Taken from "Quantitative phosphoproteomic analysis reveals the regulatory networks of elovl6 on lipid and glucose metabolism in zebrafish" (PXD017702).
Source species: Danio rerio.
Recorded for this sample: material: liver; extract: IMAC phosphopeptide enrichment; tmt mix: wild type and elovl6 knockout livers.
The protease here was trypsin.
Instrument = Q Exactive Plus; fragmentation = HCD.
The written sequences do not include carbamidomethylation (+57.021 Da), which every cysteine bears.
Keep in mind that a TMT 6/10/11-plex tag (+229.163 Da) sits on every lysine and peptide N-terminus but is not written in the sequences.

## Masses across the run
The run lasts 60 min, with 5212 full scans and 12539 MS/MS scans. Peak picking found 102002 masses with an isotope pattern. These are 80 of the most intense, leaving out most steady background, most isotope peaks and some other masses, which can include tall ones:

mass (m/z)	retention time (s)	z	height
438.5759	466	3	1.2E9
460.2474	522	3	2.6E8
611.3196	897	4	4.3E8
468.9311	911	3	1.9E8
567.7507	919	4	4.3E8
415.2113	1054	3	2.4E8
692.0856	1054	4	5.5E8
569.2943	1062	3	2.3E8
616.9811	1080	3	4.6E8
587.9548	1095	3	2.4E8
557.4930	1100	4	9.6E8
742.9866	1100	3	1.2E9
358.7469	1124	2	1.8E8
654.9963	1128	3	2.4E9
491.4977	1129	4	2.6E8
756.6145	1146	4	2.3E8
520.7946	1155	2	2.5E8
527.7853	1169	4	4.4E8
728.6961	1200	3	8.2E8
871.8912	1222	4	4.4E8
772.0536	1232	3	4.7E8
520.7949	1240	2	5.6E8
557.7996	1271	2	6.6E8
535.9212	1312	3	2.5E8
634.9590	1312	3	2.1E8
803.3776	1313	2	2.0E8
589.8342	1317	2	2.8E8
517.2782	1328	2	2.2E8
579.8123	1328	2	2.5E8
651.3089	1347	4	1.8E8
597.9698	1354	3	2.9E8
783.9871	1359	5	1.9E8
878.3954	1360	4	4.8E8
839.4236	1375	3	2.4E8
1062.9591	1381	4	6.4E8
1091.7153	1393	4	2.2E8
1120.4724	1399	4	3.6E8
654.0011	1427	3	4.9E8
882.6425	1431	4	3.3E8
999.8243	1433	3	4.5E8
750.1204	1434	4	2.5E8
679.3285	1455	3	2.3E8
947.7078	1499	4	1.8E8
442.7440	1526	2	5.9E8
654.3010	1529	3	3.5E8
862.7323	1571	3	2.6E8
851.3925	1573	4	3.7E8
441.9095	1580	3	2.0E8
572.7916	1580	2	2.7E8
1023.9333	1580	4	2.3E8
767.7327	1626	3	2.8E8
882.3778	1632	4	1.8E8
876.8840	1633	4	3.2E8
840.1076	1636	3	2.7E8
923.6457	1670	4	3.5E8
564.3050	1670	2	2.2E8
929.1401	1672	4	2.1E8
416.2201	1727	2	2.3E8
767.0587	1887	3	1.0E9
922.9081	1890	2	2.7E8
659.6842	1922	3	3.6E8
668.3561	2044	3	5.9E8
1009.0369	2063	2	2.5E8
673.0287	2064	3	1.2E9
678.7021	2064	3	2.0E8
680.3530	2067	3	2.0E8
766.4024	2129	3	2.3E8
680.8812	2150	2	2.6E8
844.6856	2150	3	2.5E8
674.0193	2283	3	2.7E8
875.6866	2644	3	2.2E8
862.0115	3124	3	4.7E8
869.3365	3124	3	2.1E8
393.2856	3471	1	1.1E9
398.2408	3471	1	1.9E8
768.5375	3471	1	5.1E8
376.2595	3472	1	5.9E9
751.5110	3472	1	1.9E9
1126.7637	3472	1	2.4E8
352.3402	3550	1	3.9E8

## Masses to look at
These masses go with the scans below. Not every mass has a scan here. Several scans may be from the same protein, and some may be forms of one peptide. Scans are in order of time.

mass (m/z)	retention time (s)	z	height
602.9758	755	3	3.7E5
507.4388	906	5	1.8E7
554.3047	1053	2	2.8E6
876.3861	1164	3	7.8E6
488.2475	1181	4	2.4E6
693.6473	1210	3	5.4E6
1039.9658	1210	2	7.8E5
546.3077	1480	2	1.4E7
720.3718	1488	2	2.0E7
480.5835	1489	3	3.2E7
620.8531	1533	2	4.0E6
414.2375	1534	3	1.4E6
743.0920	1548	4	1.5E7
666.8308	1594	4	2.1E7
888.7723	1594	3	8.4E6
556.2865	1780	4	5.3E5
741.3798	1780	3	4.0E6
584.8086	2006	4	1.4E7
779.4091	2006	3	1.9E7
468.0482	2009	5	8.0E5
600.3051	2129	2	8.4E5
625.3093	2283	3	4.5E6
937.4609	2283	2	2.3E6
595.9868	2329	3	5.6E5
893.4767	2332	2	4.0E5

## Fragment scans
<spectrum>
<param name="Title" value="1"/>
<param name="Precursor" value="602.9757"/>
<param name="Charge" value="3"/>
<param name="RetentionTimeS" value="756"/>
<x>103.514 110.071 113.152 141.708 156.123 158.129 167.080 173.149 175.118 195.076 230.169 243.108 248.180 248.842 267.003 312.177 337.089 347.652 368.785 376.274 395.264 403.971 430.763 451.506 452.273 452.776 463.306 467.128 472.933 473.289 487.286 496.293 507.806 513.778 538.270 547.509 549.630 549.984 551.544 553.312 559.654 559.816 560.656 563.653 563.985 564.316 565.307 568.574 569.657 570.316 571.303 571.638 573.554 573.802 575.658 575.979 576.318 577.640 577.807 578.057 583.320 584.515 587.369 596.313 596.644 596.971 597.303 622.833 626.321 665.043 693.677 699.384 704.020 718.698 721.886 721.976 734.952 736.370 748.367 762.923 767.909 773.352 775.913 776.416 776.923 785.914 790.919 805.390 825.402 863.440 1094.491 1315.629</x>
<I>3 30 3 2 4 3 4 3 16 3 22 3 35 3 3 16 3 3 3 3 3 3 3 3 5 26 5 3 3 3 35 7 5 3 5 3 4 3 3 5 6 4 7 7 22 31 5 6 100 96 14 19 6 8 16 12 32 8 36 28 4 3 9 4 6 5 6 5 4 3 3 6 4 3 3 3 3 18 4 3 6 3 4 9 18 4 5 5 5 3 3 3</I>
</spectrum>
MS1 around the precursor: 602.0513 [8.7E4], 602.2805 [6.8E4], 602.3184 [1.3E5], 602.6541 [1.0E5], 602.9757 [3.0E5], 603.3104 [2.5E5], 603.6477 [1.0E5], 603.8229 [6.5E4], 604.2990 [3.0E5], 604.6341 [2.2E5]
Ranking:
* TKTDS(ph)PTPEHR (60%)
From: Vacuolar ATPase assembly protein VMA22 (vma22, Q5EAR6), if the peptide is right
Fragment ions: 110.071 (Imm-H); 175.118 (y1); 230.169 (tag ion); 312.177 (y2); 395.264 (b3^2+); 452.776 (b4^2+); 487.286 (b5-H3PO4^2+); 538.270 (y4); 570.316 (precursor-H3PO4^3+); 596.971 (precursor-H2O^3+); 597.303 (precursor-NH3^3+); 626.321 (b7-H2O^2+); 699.384 (b9-H3PO4^2+); 736.370 (y6); 748.367 (b9^2+); 767.909 (b10-H3PO4^2+); 805.390 (y7-H3PO4)

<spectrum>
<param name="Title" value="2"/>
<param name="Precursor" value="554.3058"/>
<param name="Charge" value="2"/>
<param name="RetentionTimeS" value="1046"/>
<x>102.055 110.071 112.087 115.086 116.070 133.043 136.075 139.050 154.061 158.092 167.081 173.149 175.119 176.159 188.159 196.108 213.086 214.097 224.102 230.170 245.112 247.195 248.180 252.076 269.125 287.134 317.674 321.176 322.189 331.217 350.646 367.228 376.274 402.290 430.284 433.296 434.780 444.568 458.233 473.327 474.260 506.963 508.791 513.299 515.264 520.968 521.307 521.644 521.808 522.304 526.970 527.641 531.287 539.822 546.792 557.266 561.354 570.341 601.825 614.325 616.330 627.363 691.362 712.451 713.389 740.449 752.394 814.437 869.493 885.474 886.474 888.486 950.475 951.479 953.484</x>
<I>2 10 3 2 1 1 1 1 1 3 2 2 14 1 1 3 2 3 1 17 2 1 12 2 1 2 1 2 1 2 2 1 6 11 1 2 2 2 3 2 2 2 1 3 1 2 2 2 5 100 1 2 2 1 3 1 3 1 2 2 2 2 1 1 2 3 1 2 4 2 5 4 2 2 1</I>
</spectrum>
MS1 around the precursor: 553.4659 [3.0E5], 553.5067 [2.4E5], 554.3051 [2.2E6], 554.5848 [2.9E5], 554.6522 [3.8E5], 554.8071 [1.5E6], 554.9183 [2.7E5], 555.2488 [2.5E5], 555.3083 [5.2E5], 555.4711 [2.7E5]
Ranking:
* TVM(ox)GGLER (90%)
From: Hemoglobin subunit beta-1 (ba1, Q90486) (or a close relative)
Fragment ions: 102.055 (Imm-E); 112.087 (Imm-R-NH3); 158.092 (y1-NH3); 175.119 (y1); 230.170 (tag ion); 287.134 (y2-NH3); 331.217 (b1); 402.290 (a2); 430.284 (b2); 522.304 (precursor-CH4SO^2+); 531.287 (y5); 570.341 (b4-CH4SO); 614.325 (y6-CH4SO); 616.330 (b4-H2O); 627.363 (b5-CH4SO); 691.362 (b5); 713.389 (y7-CH4SO); 740.449 (b6-CH4SO); 869.493 (b7-CH4SO)

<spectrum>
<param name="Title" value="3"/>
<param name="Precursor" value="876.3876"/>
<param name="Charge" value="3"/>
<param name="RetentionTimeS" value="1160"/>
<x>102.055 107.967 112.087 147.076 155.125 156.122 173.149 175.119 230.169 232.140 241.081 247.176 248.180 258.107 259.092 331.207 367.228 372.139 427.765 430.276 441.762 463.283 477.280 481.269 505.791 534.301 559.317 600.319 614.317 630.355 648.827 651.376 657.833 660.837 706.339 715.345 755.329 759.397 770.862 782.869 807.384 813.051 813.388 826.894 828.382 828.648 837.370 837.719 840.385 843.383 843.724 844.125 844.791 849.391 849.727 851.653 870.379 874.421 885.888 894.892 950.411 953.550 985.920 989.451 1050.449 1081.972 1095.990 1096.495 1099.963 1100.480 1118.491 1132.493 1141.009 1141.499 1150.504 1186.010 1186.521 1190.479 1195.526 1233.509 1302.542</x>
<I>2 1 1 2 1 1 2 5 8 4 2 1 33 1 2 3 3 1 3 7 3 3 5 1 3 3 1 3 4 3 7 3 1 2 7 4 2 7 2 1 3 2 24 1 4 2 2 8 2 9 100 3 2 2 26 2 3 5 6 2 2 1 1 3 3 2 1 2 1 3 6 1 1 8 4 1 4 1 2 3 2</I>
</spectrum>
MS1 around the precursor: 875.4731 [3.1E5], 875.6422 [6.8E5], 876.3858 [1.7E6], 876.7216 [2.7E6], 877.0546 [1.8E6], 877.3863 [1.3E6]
Ranking: unknown

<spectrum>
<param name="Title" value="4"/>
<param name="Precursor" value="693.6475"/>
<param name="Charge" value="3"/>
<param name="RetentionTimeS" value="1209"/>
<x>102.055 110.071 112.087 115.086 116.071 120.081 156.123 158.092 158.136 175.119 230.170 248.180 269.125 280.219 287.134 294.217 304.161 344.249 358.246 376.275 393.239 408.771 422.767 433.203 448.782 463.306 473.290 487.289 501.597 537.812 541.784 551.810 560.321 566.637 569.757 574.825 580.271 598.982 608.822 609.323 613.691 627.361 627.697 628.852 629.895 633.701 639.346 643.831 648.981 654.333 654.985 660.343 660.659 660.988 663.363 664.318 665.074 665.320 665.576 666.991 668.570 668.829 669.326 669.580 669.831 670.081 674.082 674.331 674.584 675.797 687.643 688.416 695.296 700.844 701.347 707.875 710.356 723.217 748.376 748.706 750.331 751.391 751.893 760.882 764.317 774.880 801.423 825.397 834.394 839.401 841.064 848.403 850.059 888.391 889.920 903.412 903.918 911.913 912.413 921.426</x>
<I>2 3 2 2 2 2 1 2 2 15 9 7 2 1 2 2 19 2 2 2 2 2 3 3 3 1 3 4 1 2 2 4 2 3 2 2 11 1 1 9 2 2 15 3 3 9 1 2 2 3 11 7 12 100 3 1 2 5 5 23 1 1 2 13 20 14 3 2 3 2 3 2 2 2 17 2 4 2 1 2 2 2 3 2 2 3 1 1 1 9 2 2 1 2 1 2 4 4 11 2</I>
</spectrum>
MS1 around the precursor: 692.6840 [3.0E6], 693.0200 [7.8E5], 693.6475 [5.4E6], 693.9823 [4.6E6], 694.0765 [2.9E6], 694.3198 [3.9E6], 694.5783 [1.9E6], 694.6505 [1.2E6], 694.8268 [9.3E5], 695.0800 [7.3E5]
Ranking:
* KQEEEDS(ph)DFEER (99%)
From: DNA topoisomerase I (top1b, A0A8M1RL46)
Fragment ions: 102.055 (Imm-E); 112.087 (Imm-R-NH3); 120.081 (Imm-F); 158.092 (y1-NH3); 175.119 (y1); 230.170 (tag ion); 287.134 (y2-NH3); 294.217 (b1^2+); 304.161 (y2); 358.246 (b2^2+); 422.767 (b3^2+); 433.203 (y3); 487.289 (b4^2+); 551.810 (b5^2+); 580.271 (y4); 609.323 (b6^2+); 643.831 (b7-H3PO4^2+); 660.988 (precursor-H3PO4^3+); 687.643 (precursor-H2O^3+); 695.296 (y5); 701.347 (b8-H3PO4^2+); 750.331 (b8^2+); 764.317 (y6-H3PO4); 774.880 (b9-H3PO4^2+); 839.401 (b10-H3PO4^2+); 888.391 (b10^2+); 903.918 (b11-H3PO4^2+)

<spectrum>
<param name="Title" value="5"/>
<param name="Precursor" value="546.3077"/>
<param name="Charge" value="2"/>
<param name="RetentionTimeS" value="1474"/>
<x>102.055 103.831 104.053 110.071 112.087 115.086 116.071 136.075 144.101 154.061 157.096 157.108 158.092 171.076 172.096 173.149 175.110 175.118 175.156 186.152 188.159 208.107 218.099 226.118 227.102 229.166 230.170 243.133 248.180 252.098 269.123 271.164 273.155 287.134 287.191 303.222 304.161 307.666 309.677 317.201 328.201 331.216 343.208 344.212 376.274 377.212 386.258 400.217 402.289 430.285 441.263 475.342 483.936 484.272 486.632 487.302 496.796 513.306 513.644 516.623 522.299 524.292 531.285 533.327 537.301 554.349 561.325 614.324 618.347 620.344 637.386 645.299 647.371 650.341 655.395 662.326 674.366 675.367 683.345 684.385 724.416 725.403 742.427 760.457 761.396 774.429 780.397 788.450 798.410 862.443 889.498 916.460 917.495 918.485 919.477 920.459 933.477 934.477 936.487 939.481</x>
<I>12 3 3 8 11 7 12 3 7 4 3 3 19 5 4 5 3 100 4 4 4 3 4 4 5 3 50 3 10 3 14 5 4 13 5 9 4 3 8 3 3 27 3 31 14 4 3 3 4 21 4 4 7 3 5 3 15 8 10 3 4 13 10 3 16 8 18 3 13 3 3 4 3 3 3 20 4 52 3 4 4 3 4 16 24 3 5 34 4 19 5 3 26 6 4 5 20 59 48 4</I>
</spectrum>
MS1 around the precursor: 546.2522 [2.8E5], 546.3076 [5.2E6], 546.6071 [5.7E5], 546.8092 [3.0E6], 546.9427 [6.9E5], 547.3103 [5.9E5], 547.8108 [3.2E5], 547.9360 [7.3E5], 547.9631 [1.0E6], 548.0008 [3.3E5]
Relative to scan 2, this peptide measures about 16.00 Da lighter. Recurring here: that scan's b1, b2, y1 and y5. Moved by the same mass: scan 2's b5 to 675.367.
Ranking:
* TVMGGLER (99%)
From: Hemoglobin subunit beta-1 (ba1, Q90486) (or a close relative)
Fragment ions: 102.055 (Imm-E); 104.053 (Imm-M); 112.087 (Imm-R-NH3); 157.108 (y1-H2O); 158.092 (y1-NH3); 175.118 (y1); 230.170 (tag ion); 243.133 (internal LE); 287.134 (y2-NH3); 303.222 (a1); 304.161 (y2); 331.216 (b1); 400.217 (y3-NH3); 402.289 (a2); 430.285 (b2); 531.285 (y5); 533.327 (a3); 537.301 (precursor-H2O^2+); 561.325 (b3); 618.347 (b4); 645.299 (y6-NH3); 647.371 (a5); 662.326 (y6); 675.367 (b5); 760.457 (a6); 761.396 (y7); 788.450 (b6); 889.498 (a7); 917.495 (b7)

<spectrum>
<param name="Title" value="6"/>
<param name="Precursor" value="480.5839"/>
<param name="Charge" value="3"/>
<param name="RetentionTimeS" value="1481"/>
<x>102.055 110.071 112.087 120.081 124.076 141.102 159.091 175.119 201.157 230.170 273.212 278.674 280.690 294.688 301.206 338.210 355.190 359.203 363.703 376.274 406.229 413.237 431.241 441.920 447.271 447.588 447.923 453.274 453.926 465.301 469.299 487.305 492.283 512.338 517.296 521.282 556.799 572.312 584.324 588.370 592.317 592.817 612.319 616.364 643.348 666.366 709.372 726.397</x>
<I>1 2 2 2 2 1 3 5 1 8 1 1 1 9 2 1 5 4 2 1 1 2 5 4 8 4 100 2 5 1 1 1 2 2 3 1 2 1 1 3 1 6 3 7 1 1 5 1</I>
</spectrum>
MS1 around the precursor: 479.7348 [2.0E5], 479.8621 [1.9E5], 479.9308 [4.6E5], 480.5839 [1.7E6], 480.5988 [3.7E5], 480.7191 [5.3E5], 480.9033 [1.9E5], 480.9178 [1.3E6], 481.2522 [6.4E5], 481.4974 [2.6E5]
Ranking:
* AFS(ph)VPNRPSR (99%)
From: Disabled homolog 2-interacting protein (rasal3, E7FDZ7)
Fragment ions: 112.087 (Imm-R-NH3); 120.081 (Imm-F); 175.119 (y1); 230.170 (tag ion); 273.212 (a1); 301.206 (b1); 355.190 (y6-NH3^2+); 359.203 (y3); 363.703 (y6^2+); 413.237 (y7^2+); 447.923 (precursor-H3PO4^3+); 492.283 (b7-H3PO4^2+); 517.296 (b3-H3PO4); 521.282 (y9-H3PO4^2+); 584.324 (b9-H3PO4^2+); 612.319 (y5-NH3); 616.364 (b4-H3PO4); 709.372 (y6-NH3); 726.397 (y6)

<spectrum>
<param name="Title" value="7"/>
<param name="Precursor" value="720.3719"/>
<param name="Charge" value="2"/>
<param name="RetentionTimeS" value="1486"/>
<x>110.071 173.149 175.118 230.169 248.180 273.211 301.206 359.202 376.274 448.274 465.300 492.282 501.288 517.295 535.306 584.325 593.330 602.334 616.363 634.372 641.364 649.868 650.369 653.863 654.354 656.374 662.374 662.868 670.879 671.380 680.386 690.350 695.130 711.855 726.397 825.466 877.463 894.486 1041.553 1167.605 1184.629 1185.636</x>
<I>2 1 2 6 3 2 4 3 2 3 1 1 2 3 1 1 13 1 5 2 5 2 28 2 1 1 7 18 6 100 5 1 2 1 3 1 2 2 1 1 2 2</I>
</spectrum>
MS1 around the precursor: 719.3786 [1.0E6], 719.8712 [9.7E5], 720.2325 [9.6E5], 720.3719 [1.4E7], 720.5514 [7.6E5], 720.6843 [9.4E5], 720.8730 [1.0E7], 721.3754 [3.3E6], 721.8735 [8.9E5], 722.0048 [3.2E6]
Same neutral mass as scan 6, in a different charge state and at about the same time. Shared peaks include that scan's b1, y1, y3 and y6.
Ranking:
* AFS(ph)VPNRPSR (95%)
From: Disabled homolog 2-interacting protein (rasal3, E7FDZ7)
Fragment ions: 175.118 (y1); 230.169 (tag ion); 273.211 (a1); 301.206 (b1); 359.202 (y3); 448.274 (b2); 492.282 (b7-H3PO4^2+); 517.295 (b3-H3PO4); 584.325 (b9-H3PO4^2+); 616.363 (b4-H3PO4); 671.380 (precursor-H3PO4^2+); 711.855 (precursor-NH3^2+); 726.397 (y6); 825.466 (y7); 894.486 (y8-H3PO4); 1041.553 (y9-H3PO4)

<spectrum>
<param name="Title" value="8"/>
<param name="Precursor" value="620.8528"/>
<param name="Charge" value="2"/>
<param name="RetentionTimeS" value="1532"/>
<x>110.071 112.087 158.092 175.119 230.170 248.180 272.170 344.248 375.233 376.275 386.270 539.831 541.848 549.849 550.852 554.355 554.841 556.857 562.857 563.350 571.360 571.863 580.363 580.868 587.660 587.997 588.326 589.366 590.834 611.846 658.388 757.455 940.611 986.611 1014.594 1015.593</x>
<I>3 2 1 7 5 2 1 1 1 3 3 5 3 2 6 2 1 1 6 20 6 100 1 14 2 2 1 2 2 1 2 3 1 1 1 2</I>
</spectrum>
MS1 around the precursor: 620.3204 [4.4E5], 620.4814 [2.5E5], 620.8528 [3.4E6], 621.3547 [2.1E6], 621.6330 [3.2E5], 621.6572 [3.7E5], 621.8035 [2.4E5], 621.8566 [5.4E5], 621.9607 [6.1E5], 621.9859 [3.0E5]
Ranking:
* RVS(ph)TLSIR (90%)
* RVST(ph)LSIR (5%)
Positional isomers that this scan does not fully resolve.
From: Insulin-degrading enzyme (ide, A0A8M2BGX2)
Fragment ions (top candidate): 112.087 (Imm-R-NH3); 158.092 (y1-NH3); 175.119 (y1); 230.170 (tag ion); 375.233 (y3); 386.270 (b1); 554.355 (b3-H3PO4); 571.360 (y5-H2O); 571.863 (precursor-H3PO4^2+); 589.366 (y5); 611.846 (precursor-H2O^2+); 658.388 (y6-H3PO4); 757.455 (y7-H3PO4)

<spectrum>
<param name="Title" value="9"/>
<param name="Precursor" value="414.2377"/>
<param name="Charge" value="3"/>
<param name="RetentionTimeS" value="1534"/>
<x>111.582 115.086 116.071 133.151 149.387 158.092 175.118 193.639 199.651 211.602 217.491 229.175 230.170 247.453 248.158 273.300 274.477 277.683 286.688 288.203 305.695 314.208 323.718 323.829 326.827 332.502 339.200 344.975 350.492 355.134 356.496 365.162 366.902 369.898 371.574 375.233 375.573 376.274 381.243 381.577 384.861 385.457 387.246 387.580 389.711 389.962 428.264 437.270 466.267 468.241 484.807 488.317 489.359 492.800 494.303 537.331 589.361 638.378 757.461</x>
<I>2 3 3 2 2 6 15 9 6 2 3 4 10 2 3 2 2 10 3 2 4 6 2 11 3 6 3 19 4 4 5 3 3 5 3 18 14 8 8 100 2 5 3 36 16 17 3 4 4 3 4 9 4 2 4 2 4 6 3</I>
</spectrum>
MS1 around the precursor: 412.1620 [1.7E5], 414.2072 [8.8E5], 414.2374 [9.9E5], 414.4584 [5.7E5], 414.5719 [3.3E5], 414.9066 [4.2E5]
Same neutral mass as scan 8, in a different charge state and at about the same time. Shared peaks include that scan's y1, y3 and y5.
Ranking:
* RVS(ph)TLSIR (95%)
From: Insulin-degrading enzyme (ide, A0A8M2BGX2)
Fragment ions: 158.092 (y1-NH3); 175.118 (y1); 193.639 (b1^2+); 230.170 (tag ion); 277.683 (b3-H3PO4^2+); 288.203 (y2); 314.208 (internal LSI); 375.233 (y3); 381.577 (precursor-H3PO4^3+); 428.264 (b6-H3PO4^2+); 484.807 (b7-H3PO4^2+); 488.317 (y4); 589.361 (y5); 757.461 (y7-H3PO4)

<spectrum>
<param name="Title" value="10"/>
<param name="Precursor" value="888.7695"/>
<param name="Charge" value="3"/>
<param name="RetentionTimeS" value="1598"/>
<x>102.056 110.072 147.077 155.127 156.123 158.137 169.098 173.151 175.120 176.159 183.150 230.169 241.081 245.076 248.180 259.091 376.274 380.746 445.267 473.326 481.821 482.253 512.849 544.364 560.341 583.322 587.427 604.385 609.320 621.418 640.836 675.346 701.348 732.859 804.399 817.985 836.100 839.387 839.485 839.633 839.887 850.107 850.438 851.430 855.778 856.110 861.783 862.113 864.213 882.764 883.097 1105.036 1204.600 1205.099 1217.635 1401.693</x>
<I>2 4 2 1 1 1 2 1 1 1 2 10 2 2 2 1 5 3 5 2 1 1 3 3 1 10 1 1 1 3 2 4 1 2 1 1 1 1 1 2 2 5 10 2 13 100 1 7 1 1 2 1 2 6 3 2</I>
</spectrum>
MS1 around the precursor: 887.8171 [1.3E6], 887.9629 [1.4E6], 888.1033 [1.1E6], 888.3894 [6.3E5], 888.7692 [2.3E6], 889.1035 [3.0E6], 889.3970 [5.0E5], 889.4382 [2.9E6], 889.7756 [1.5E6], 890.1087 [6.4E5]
Ranking:
* KQEEEDS(ph)DFEERVEK (99%)
From: DNA topoisomerase I (top1b, A0A8M1RL46)
Fragment ions: 102.056 (Imm-E); 230.169 (tag ion); 241.081 (internal EE-H2O); 245.076 (internal ED); 259.091 (internal EE); 376.274 (y1); 380.746 (y4^2+); 445.267 (y5^2+); 583.322 (y7^2+); 587.427 (b1); 604.385 (y3); 609.320 (b6^2+); 640.836 (y8^2+); 675.346 (y9-H3PO4^2+); 701.348 (b8-H3PO4^2+); 732.859 (y10-H3PO4^2+); 856.110 (precursor-H3PO4^3+); 882.764 (precursor-H2O^3+); 883.097 (precursor-NH3^3+); 1217.635 (b6); 1401.693 (b8-H3PO4)

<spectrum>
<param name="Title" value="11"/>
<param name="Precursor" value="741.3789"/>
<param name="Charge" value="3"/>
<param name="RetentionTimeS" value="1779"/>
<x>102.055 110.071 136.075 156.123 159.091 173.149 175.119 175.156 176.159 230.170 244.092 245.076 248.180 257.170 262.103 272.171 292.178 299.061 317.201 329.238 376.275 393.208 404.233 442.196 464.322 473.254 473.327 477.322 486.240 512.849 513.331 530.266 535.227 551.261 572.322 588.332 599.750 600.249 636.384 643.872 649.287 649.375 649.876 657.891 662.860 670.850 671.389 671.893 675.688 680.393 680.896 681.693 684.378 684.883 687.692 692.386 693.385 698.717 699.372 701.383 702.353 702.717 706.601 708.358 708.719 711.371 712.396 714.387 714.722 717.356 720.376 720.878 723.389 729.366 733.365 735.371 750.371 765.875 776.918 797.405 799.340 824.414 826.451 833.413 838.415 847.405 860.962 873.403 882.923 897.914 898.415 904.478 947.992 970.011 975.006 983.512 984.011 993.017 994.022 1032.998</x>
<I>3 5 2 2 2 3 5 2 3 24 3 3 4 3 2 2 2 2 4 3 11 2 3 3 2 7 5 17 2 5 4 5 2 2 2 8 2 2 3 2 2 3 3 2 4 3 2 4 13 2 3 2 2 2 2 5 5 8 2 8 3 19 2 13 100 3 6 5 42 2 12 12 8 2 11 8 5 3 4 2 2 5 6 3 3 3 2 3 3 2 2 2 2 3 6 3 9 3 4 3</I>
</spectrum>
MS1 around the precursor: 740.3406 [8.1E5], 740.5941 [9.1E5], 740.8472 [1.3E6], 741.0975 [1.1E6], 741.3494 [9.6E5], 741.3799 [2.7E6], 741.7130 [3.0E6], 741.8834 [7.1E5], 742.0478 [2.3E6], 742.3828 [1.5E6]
Ranking:
* SSS(ph)VEVKEDMDTK (98%)
From: tRNA-splicing endonuclease subunit Sen34 isoform X1 (tsen34, A0AC58HVY7)
Fragment ions: 102.055 (Imm-E); 230.170 (tag ion); 317.201 (b1); 376.275 (y1); 404.233 (b2); 473.254 (b3-H3PO4); 477.322 (y2); 572.322 (b4-H3PO4); 643.872 (b8-H3PO4^2+); 662.860 (y7^2+); 701.383 (b9-H3PO4^2+); 708.719 (precursor-H3PO4^3+); 712.396 (y8^2+); 723.389 (y4); 735.371 (precursor-H2O^3+); 750.371 (b9^2+); 776.918 (y9^2+); 799.340 (b5); 824.414 (b11-H3PO4^2+); 826.451 (y10^2+); 838.415 (y5); 860.962 (y11-H3PO4^2+); 873.403 (b11^2+); 898.415 (b6); 904.478 (y12-H3PO4^2+)

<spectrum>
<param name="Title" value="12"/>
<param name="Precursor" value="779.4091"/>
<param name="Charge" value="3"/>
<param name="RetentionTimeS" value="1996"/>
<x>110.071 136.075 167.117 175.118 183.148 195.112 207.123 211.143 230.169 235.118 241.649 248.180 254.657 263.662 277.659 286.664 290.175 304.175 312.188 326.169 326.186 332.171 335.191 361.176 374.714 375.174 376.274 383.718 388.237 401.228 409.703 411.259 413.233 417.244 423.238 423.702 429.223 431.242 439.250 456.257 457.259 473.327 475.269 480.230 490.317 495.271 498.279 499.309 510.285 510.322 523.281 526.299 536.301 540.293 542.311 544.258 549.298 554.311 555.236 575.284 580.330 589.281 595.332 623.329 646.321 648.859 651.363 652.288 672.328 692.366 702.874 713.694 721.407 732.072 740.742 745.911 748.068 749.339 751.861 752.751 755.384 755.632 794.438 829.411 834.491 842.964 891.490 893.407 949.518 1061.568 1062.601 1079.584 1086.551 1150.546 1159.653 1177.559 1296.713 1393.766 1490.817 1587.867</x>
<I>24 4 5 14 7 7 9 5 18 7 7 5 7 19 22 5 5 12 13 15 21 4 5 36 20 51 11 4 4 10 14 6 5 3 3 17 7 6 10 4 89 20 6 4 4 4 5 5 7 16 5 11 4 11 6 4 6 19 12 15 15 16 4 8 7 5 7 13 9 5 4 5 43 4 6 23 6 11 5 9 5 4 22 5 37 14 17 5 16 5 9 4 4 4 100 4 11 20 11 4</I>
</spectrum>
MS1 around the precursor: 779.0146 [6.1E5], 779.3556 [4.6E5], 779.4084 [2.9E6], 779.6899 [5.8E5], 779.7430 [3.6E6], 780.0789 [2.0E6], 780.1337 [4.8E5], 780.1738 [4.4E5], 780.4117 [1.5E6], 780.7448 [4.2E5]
Ranking:
* GTS(ph)PPPPPHPLDIPQHLAR (99%)
From: Protein ITPRID2 isoform X1 (itprid2, A0AC58GHL7)
Fragment ions: 110.071 (Imm-H); 167.117 (internal PP-CO); 175.118 (y1); 183.148 (internal PL-CO); 195.112 (internal PP); 207.123 (internal PH-CO); 211.143 (internal PL); 230.169 (tag ion); 235.118 (internal PH); 326.169 (internal PLD); 332.171 (internal PPH); 388.237 (b2); 429.223 (internal PPPH); 439.250 (internal PLDI); 457.259 (b3-H3PO4); 540.293 (b9-H3PO4^2+); 554.311 (b4-H3PO4); 555.236 (b3); 580.330 (y10^2+); 589.281 (b9^2+); 623.329 (internal PPPPPH); 648.859 (y11^2+); 651.363 (b5-H3PO4); 652.288 (b4); 702.874 (b12-H3PO4^2+); 721.407 (y6); 745.911 (y13^2+); 749.339 (b5); 751.861 (b12^2+); 794.438 (y14^2+); 834.491 (y7); 842.964 (y15^2+); 891.490 (y16^2+); 949.518 (y8); 1062.601 (y9); 1079.584 (b9-H3PO4); 1159.653 (y10); 1177.559 (b9); 1296.713 (y11); 1393.766 (y12); 1490.817 (y13); 1587.867 (y14)

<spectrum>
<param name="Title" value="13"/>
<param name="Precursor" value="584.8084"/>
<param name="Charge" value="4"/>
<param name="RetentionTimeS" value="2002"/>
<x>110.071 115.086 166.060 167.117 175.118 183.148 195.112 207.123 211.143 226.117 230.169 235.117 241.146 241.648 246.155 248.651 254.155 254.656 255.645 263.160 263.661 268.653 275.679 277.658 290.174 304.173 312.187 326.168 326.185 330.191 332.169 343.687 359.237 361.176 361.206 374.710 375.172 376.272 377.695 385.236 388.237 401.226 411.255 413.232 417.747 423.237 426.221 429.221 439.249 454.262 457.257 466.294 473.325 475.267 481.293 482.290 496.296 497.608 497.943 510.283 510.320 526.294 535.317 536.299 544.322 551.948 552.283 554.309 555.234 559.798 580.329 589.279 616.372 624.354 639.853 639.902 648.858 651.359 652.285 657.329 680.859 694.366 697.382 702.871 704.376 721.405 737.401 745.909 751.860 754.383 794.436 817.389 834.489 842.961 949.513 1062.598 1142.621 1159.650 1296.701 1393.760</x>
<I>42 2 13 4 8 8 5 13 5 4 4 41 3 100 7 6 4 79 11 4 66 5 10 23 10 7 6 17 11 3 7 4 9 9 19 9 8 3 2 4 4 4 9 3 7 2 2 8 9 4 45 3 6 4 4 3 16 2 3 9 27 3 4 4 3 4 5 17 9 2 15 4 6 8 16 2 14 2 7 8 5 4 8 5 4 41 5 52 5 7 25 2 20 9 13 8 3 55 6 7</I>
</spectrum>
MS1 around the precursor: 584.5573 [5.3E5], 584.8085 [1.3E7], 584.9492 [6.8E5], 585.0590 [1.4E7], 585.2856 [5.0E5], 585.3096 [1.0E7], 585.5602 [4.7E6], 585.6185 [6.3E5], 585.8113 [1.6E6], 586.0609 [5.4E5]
The same neutral mass as scan 12, at another charge and at about the same time. Recurring here: scan 12's y10, y10^2+, y11, y11^2+, y12, y13^2+, y14^2+ and y15^2+.
Ranking:
* GTS(ph)PPPPPHPLDIPQHLAR (98%)
From: Protein ITPRID2 isoform X1 (itprid2, A0AC58GHL7)
Fragment ions: 110.071 (Imm-H); 167.117 (internal PP-CO); 175.118 (y1); 183.148 (internal PL-CO); 195.112 (internal PP); 207.123 (internal PH-CO); 211.143 (internal PL); 226.117 (internal PQ); 230.169 (tag ion); 235.117 (internal PH); 246.155 (y2); 248.651 (y4^2+); 326.168 (internal PLD); 332.169 (internal PPH); 359.237 (y3); 361.206 (y6^2+); 388.237 (b2); 417.747 (y7^2+); 429.221 (internal PPPH); 439.249 (internal PLDI); 457.257 (b3-H3PO4); 496.296 (y4); 497.608 (y13^3+); 497.943 (y13^3+ isotope); 554.309 (b4-H3PO4); 555.234 (b3); 580.329 (y10^2+); 589.279 (b9^2+); 624.354 (y5); 639.853 (y11-H2O^2+); 648.858 (y11^2+); 651.359 (b5-H3PO4); 652.285 (b4); 657.329 (internal PPHPLD); 697.382 (y12^2+); 702.871 (b12-H3PO4^2+); 704.376 (y6-NH3); 721.405 (y6); 737.401 (y13-NH3^2+); 745.909 (y13^2+); 751.860 (b12^2+); 794.436 (y14^2+); 834.489 (y7); 842.961 (y15^2+); 949.513 (y8); 1062.598 (y9); 1142.621 (y10-NH3); 1159.650 (y10); 1296.701 (y11); 1393.760 (y12)

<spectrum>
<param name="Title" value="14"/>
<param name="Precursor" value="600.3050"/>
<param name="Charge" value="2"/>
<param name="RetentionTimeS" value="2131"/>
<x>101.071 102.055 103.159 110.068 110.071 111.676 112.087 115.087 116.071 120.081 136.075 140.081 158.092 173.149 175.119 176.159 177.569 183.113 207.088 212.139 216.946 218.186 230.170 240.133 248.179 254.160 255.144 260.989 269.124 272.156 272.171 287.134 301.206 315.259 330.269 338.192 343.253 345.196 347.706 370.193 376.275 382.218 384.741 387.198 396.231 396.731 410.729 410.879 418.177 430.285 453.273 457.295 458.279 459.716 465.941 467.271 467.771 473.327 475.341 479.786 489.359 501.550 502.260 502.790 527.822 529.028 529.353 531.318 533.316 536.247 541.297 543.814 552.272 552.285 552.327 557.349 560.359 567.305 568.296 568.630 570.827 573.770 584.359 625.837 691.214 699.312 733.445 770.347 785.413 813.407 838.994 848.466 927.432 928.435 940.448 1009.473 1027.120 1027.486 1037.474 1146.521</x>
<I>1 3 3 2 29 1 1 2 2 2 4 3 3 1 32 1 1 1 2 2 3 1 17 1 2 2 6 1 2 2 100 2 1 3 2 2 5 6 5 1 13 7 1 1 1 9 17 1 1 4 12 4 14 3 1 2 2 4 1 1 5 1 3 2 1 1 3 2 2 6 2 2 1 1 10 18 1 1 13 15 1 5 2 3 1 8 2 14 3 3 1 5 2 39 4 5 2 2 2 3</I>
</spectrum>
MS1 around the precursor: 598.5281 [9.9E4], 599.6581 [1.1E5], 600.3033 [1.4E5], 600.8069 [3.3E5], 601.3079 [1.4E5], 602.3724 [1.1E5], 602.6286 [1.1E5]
Ranking:
* LNY(ph)LDPR (98%)
From: DNA topoisomerase I (top1b, A0A8M1RL46)
Fragment ions: 112.087 (Imm-R-NH3); 136.075 (Imm-Y); 158.092 (y1-NH3); 175.119 (y1); 230.170 (tag ion); 254.160 (y2-H2O); 255.144 (y2-NH3); 272.171 (y2); 315.259 (a1); 343.253 (b1); 387.198 (y3); 457.295 (b2); 785.413 (a4); 813.407 (b4); 928.435 (b5)

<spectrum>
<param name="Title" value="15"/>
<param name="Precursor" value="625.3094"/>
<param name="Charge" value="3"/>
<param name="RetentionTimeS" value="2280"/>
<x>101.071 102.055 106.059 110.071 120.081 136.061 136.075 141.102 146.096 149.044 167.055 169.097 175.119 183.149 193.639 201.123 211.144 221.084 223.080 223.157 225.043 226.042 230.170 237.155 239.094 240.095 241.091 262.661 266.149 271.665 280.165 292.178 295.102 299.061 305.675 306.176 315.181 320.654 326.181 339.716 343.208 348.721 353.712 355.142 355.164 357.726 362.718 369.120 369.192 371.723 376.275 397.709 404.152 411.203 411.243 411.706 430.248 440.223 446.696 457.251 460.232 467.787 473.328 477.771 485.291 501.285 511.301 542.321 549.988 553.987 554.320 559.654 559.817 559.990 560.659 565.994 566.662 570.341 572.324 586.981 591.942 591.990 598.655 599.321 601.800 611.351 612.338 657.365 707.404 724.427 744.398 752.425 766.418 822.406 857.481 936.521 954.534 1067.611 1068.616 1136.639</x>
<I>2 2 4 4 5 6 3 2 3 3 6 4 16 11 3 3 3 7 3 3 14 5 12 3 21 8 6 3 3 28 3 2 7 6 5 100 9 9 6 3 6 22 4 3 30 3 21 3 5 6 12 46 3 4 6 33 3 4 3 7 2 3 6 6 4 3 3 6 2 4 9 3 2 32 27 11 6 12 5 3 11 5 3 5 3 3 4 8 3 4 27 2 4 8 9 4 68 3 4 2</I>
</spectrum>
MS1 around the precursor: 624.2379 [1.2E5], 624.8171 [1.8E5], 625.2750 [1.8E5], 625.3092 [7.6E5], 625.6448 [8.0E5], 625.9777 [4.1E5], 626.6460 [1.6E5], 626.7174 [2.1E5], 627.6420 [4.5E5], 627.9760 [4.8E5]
Ranking:
* RSS(ph)S(ph)LPLSSLNPAR (85%)
* RS(ph)SS(ph)LPLSSLNPAR (15%)
Positional isomers that this scan does not fully resolve.
From: Protein ITPRID2 isoform X1 (itprid2, A0AC58GHL7)
Fragment ions (top candidate): 175.119 (y1); 193.639 (b1^2+); 230.170 (tag ion); 237.155 (b2^2+); 271.665 (b3-H3PO4^2+); 320.654 (b3^2+); 326.181 (y3-NH3); 343.208 (y3); 355.164 (b4-H3PO4^2+); 404.152 (b4^2+); 411.706 (b5-H3PO4^2+); 440.223 (y4-NH3); 457.251 (y4); 460.232 (b6-H3PO4^2+); 477.771 (y9^2+); 542.321 (b3-H3PO4); 612.338 (internal PLSSLN); 657.365 (y6); 744.398 (y7); 822.406 (b5-H3PO4); 857.481 (y8); 936.521 (y9-H2O); 954.534 (y9); 1067.611 (y10); 1068.616 (y10 isotope); 1136.639 (y11-H3PO4)

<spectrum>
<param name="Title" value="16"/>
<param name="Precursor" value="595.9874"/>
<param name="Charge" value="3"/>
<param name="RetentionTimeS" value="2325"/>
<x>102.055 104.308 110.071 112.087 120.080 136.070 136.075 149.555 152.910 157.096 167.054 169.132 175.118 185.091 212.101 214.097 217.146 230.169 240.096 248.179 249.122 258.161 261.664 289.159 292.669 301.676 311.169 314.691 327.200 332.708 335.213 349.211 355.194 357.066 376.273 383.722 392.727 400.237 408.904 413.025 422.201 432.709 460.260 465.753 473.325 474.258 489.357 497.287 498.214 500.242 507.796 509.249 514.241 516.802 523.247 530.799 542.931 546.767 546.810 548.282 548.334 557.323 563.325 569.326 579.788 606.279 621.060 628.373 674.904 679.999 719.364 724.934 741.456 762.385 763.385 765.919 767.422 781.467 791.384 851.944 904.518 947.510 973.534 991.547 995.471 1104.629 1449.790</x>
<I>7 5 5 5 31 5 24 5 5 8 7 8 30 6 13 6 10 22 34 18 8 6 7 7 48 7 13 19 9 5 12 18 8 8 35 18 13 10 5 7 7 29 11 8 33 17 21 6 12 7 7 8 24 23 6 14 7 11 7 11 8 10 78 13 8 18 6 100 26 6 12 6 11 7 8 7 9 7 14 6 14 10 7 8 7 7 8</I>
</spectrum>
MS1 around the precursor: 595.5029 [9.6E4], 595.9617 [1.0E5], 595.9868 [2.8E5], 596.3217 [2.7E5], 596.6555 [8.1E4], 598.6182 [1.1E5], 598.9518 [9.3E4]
Ranking:
* RES(ph)LSYIPSGLVR (99%)
From: Pleckstrin homology domain-containing family G member 3 isoform X1 (si:ch73-212j7.3, A0A8M6YUC5)
Fragment ions: 102.055 (Imm-E); 112.087 (Imm-R-NH3); 136.075 (Imm-Y); 157.096 (internal PS-CO); 175.118 (y1); 185.091 (internal PS); 230.169 (tag ion); 258.161 (b2^2+); 292.669 (b3-H3PO4^2+); 314.691 (y6^2+); 349.211 (b4-H3PO4^2+); 355.194 (internal IPSG); 392.727 (b5-H3PO4^2+); 432.709 (b5-H2O^2+); 474.258 (b6-H3PO4^2+); 514.241 (b6-H2O^2+); 523.247 (b6^2+); 530.799 (b7-H3PO4^2+); 563.325 (precursor-H3PO4^3+); 579.788 (b7^2+); 628.373 (y6); 741.456 (y7); 904.518 (y8); 947.510 (b6-H3PO4); 973.534 (y9-H2O); 991.547 (y9); 1104.629 (y10)

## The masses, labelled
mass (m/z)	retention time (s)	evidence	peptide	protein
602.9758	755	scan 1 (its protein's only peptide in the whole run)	TKTDS(ph)PTPEHR (uncertain)	vma22, if the peptide is right (rests on one peptide)
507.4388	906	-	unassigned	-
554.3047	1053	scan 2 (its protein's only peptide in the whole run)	TVM(ox)GGLER	ba1 (or a close relative) (rests on one peptide)
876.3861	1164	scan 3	unassigned	-
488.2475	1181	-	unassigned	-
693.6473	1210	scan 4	KQEEEDS(ph)DFEER	top1b
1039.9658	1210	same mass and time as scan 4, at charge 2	KQEEEDS(ph)DFEER	top1b
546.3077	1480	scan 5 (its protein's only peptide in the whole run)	TVMGGLER	ba1 (or a close relative) (rests on one peptide)
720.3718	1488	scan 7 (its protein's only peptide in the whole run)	AFS(ph)VPNRPSR	rasal3 (rests on one peptide)
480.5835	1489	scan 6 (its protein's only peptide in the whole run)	AFS(ph)VPNRPSR	rasal3 (rests on one peptide)
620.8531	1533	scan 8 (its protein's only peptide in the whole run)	RVS(ph)TLSIR (site uncertain)	ide (rests on one peptide)
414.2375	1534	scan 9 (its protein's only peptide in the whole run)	RVS(ph)TLSIR	ide (rests on one peptide)
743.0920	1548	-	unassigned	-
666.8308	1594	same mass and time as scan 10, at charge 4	KQEEEDS(ph)DFEERVEK	top1b
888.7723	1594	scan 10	KQEEEDS(ph)DFEERVEK	top1b
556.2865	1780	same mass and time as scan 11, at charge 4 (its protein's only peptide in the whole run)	SSS(ph)VEVKEDMDTK	tsen34 (rests on one peptide)
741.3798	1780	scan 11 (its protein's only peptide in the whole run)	SSS(ph)VEVKEDMDTK	tsen34 (rests on one peptide)
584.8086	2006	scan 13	GTS(ph)PPPPPHPLDIPQHLAR	itprid2
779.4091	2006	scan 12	GTS(ph)PPPPPHPLDIPQHLAR	itprid2
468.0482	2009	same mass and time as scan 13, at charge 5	GTS(ph)PPPPPHPLDIPQHLAR	itprid2
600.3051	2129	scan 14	LNY(ph)LDPR	top1b
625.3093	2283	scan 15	RSS(ph)S(ph)LPLSSLNPAR (site uncertain)	itprid2
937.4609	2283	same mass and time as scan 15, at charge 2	RSS(ph)S(ph)LPLSSLNPAR (site uncertain)	itprid2
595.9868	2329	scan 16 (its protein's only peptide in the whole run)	RES(ph)LSYIPSGLVR	si:ch73-212j7.3 (rests on one peptide)
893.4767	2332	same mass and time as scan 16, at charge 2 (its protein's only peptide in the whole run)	RES(ph)LSYIPSGLVR	si:ch73-212j7.3 (rests on one peptide)

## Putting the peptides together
- Scans 4, 10 and 14: 3 peptides of DNA topoisomerase I (top1b, A0A8M1RL46). These scans cover residues 147-161 and 707-713 of its 751 residues.
- Scans 12, 13 and 15: 2 peptides of Protein ITPRID2 isoform X1 (itprid2, A0AC58GHL7). These scans cover residues 669-682 and 747-765 of its 1274 residues.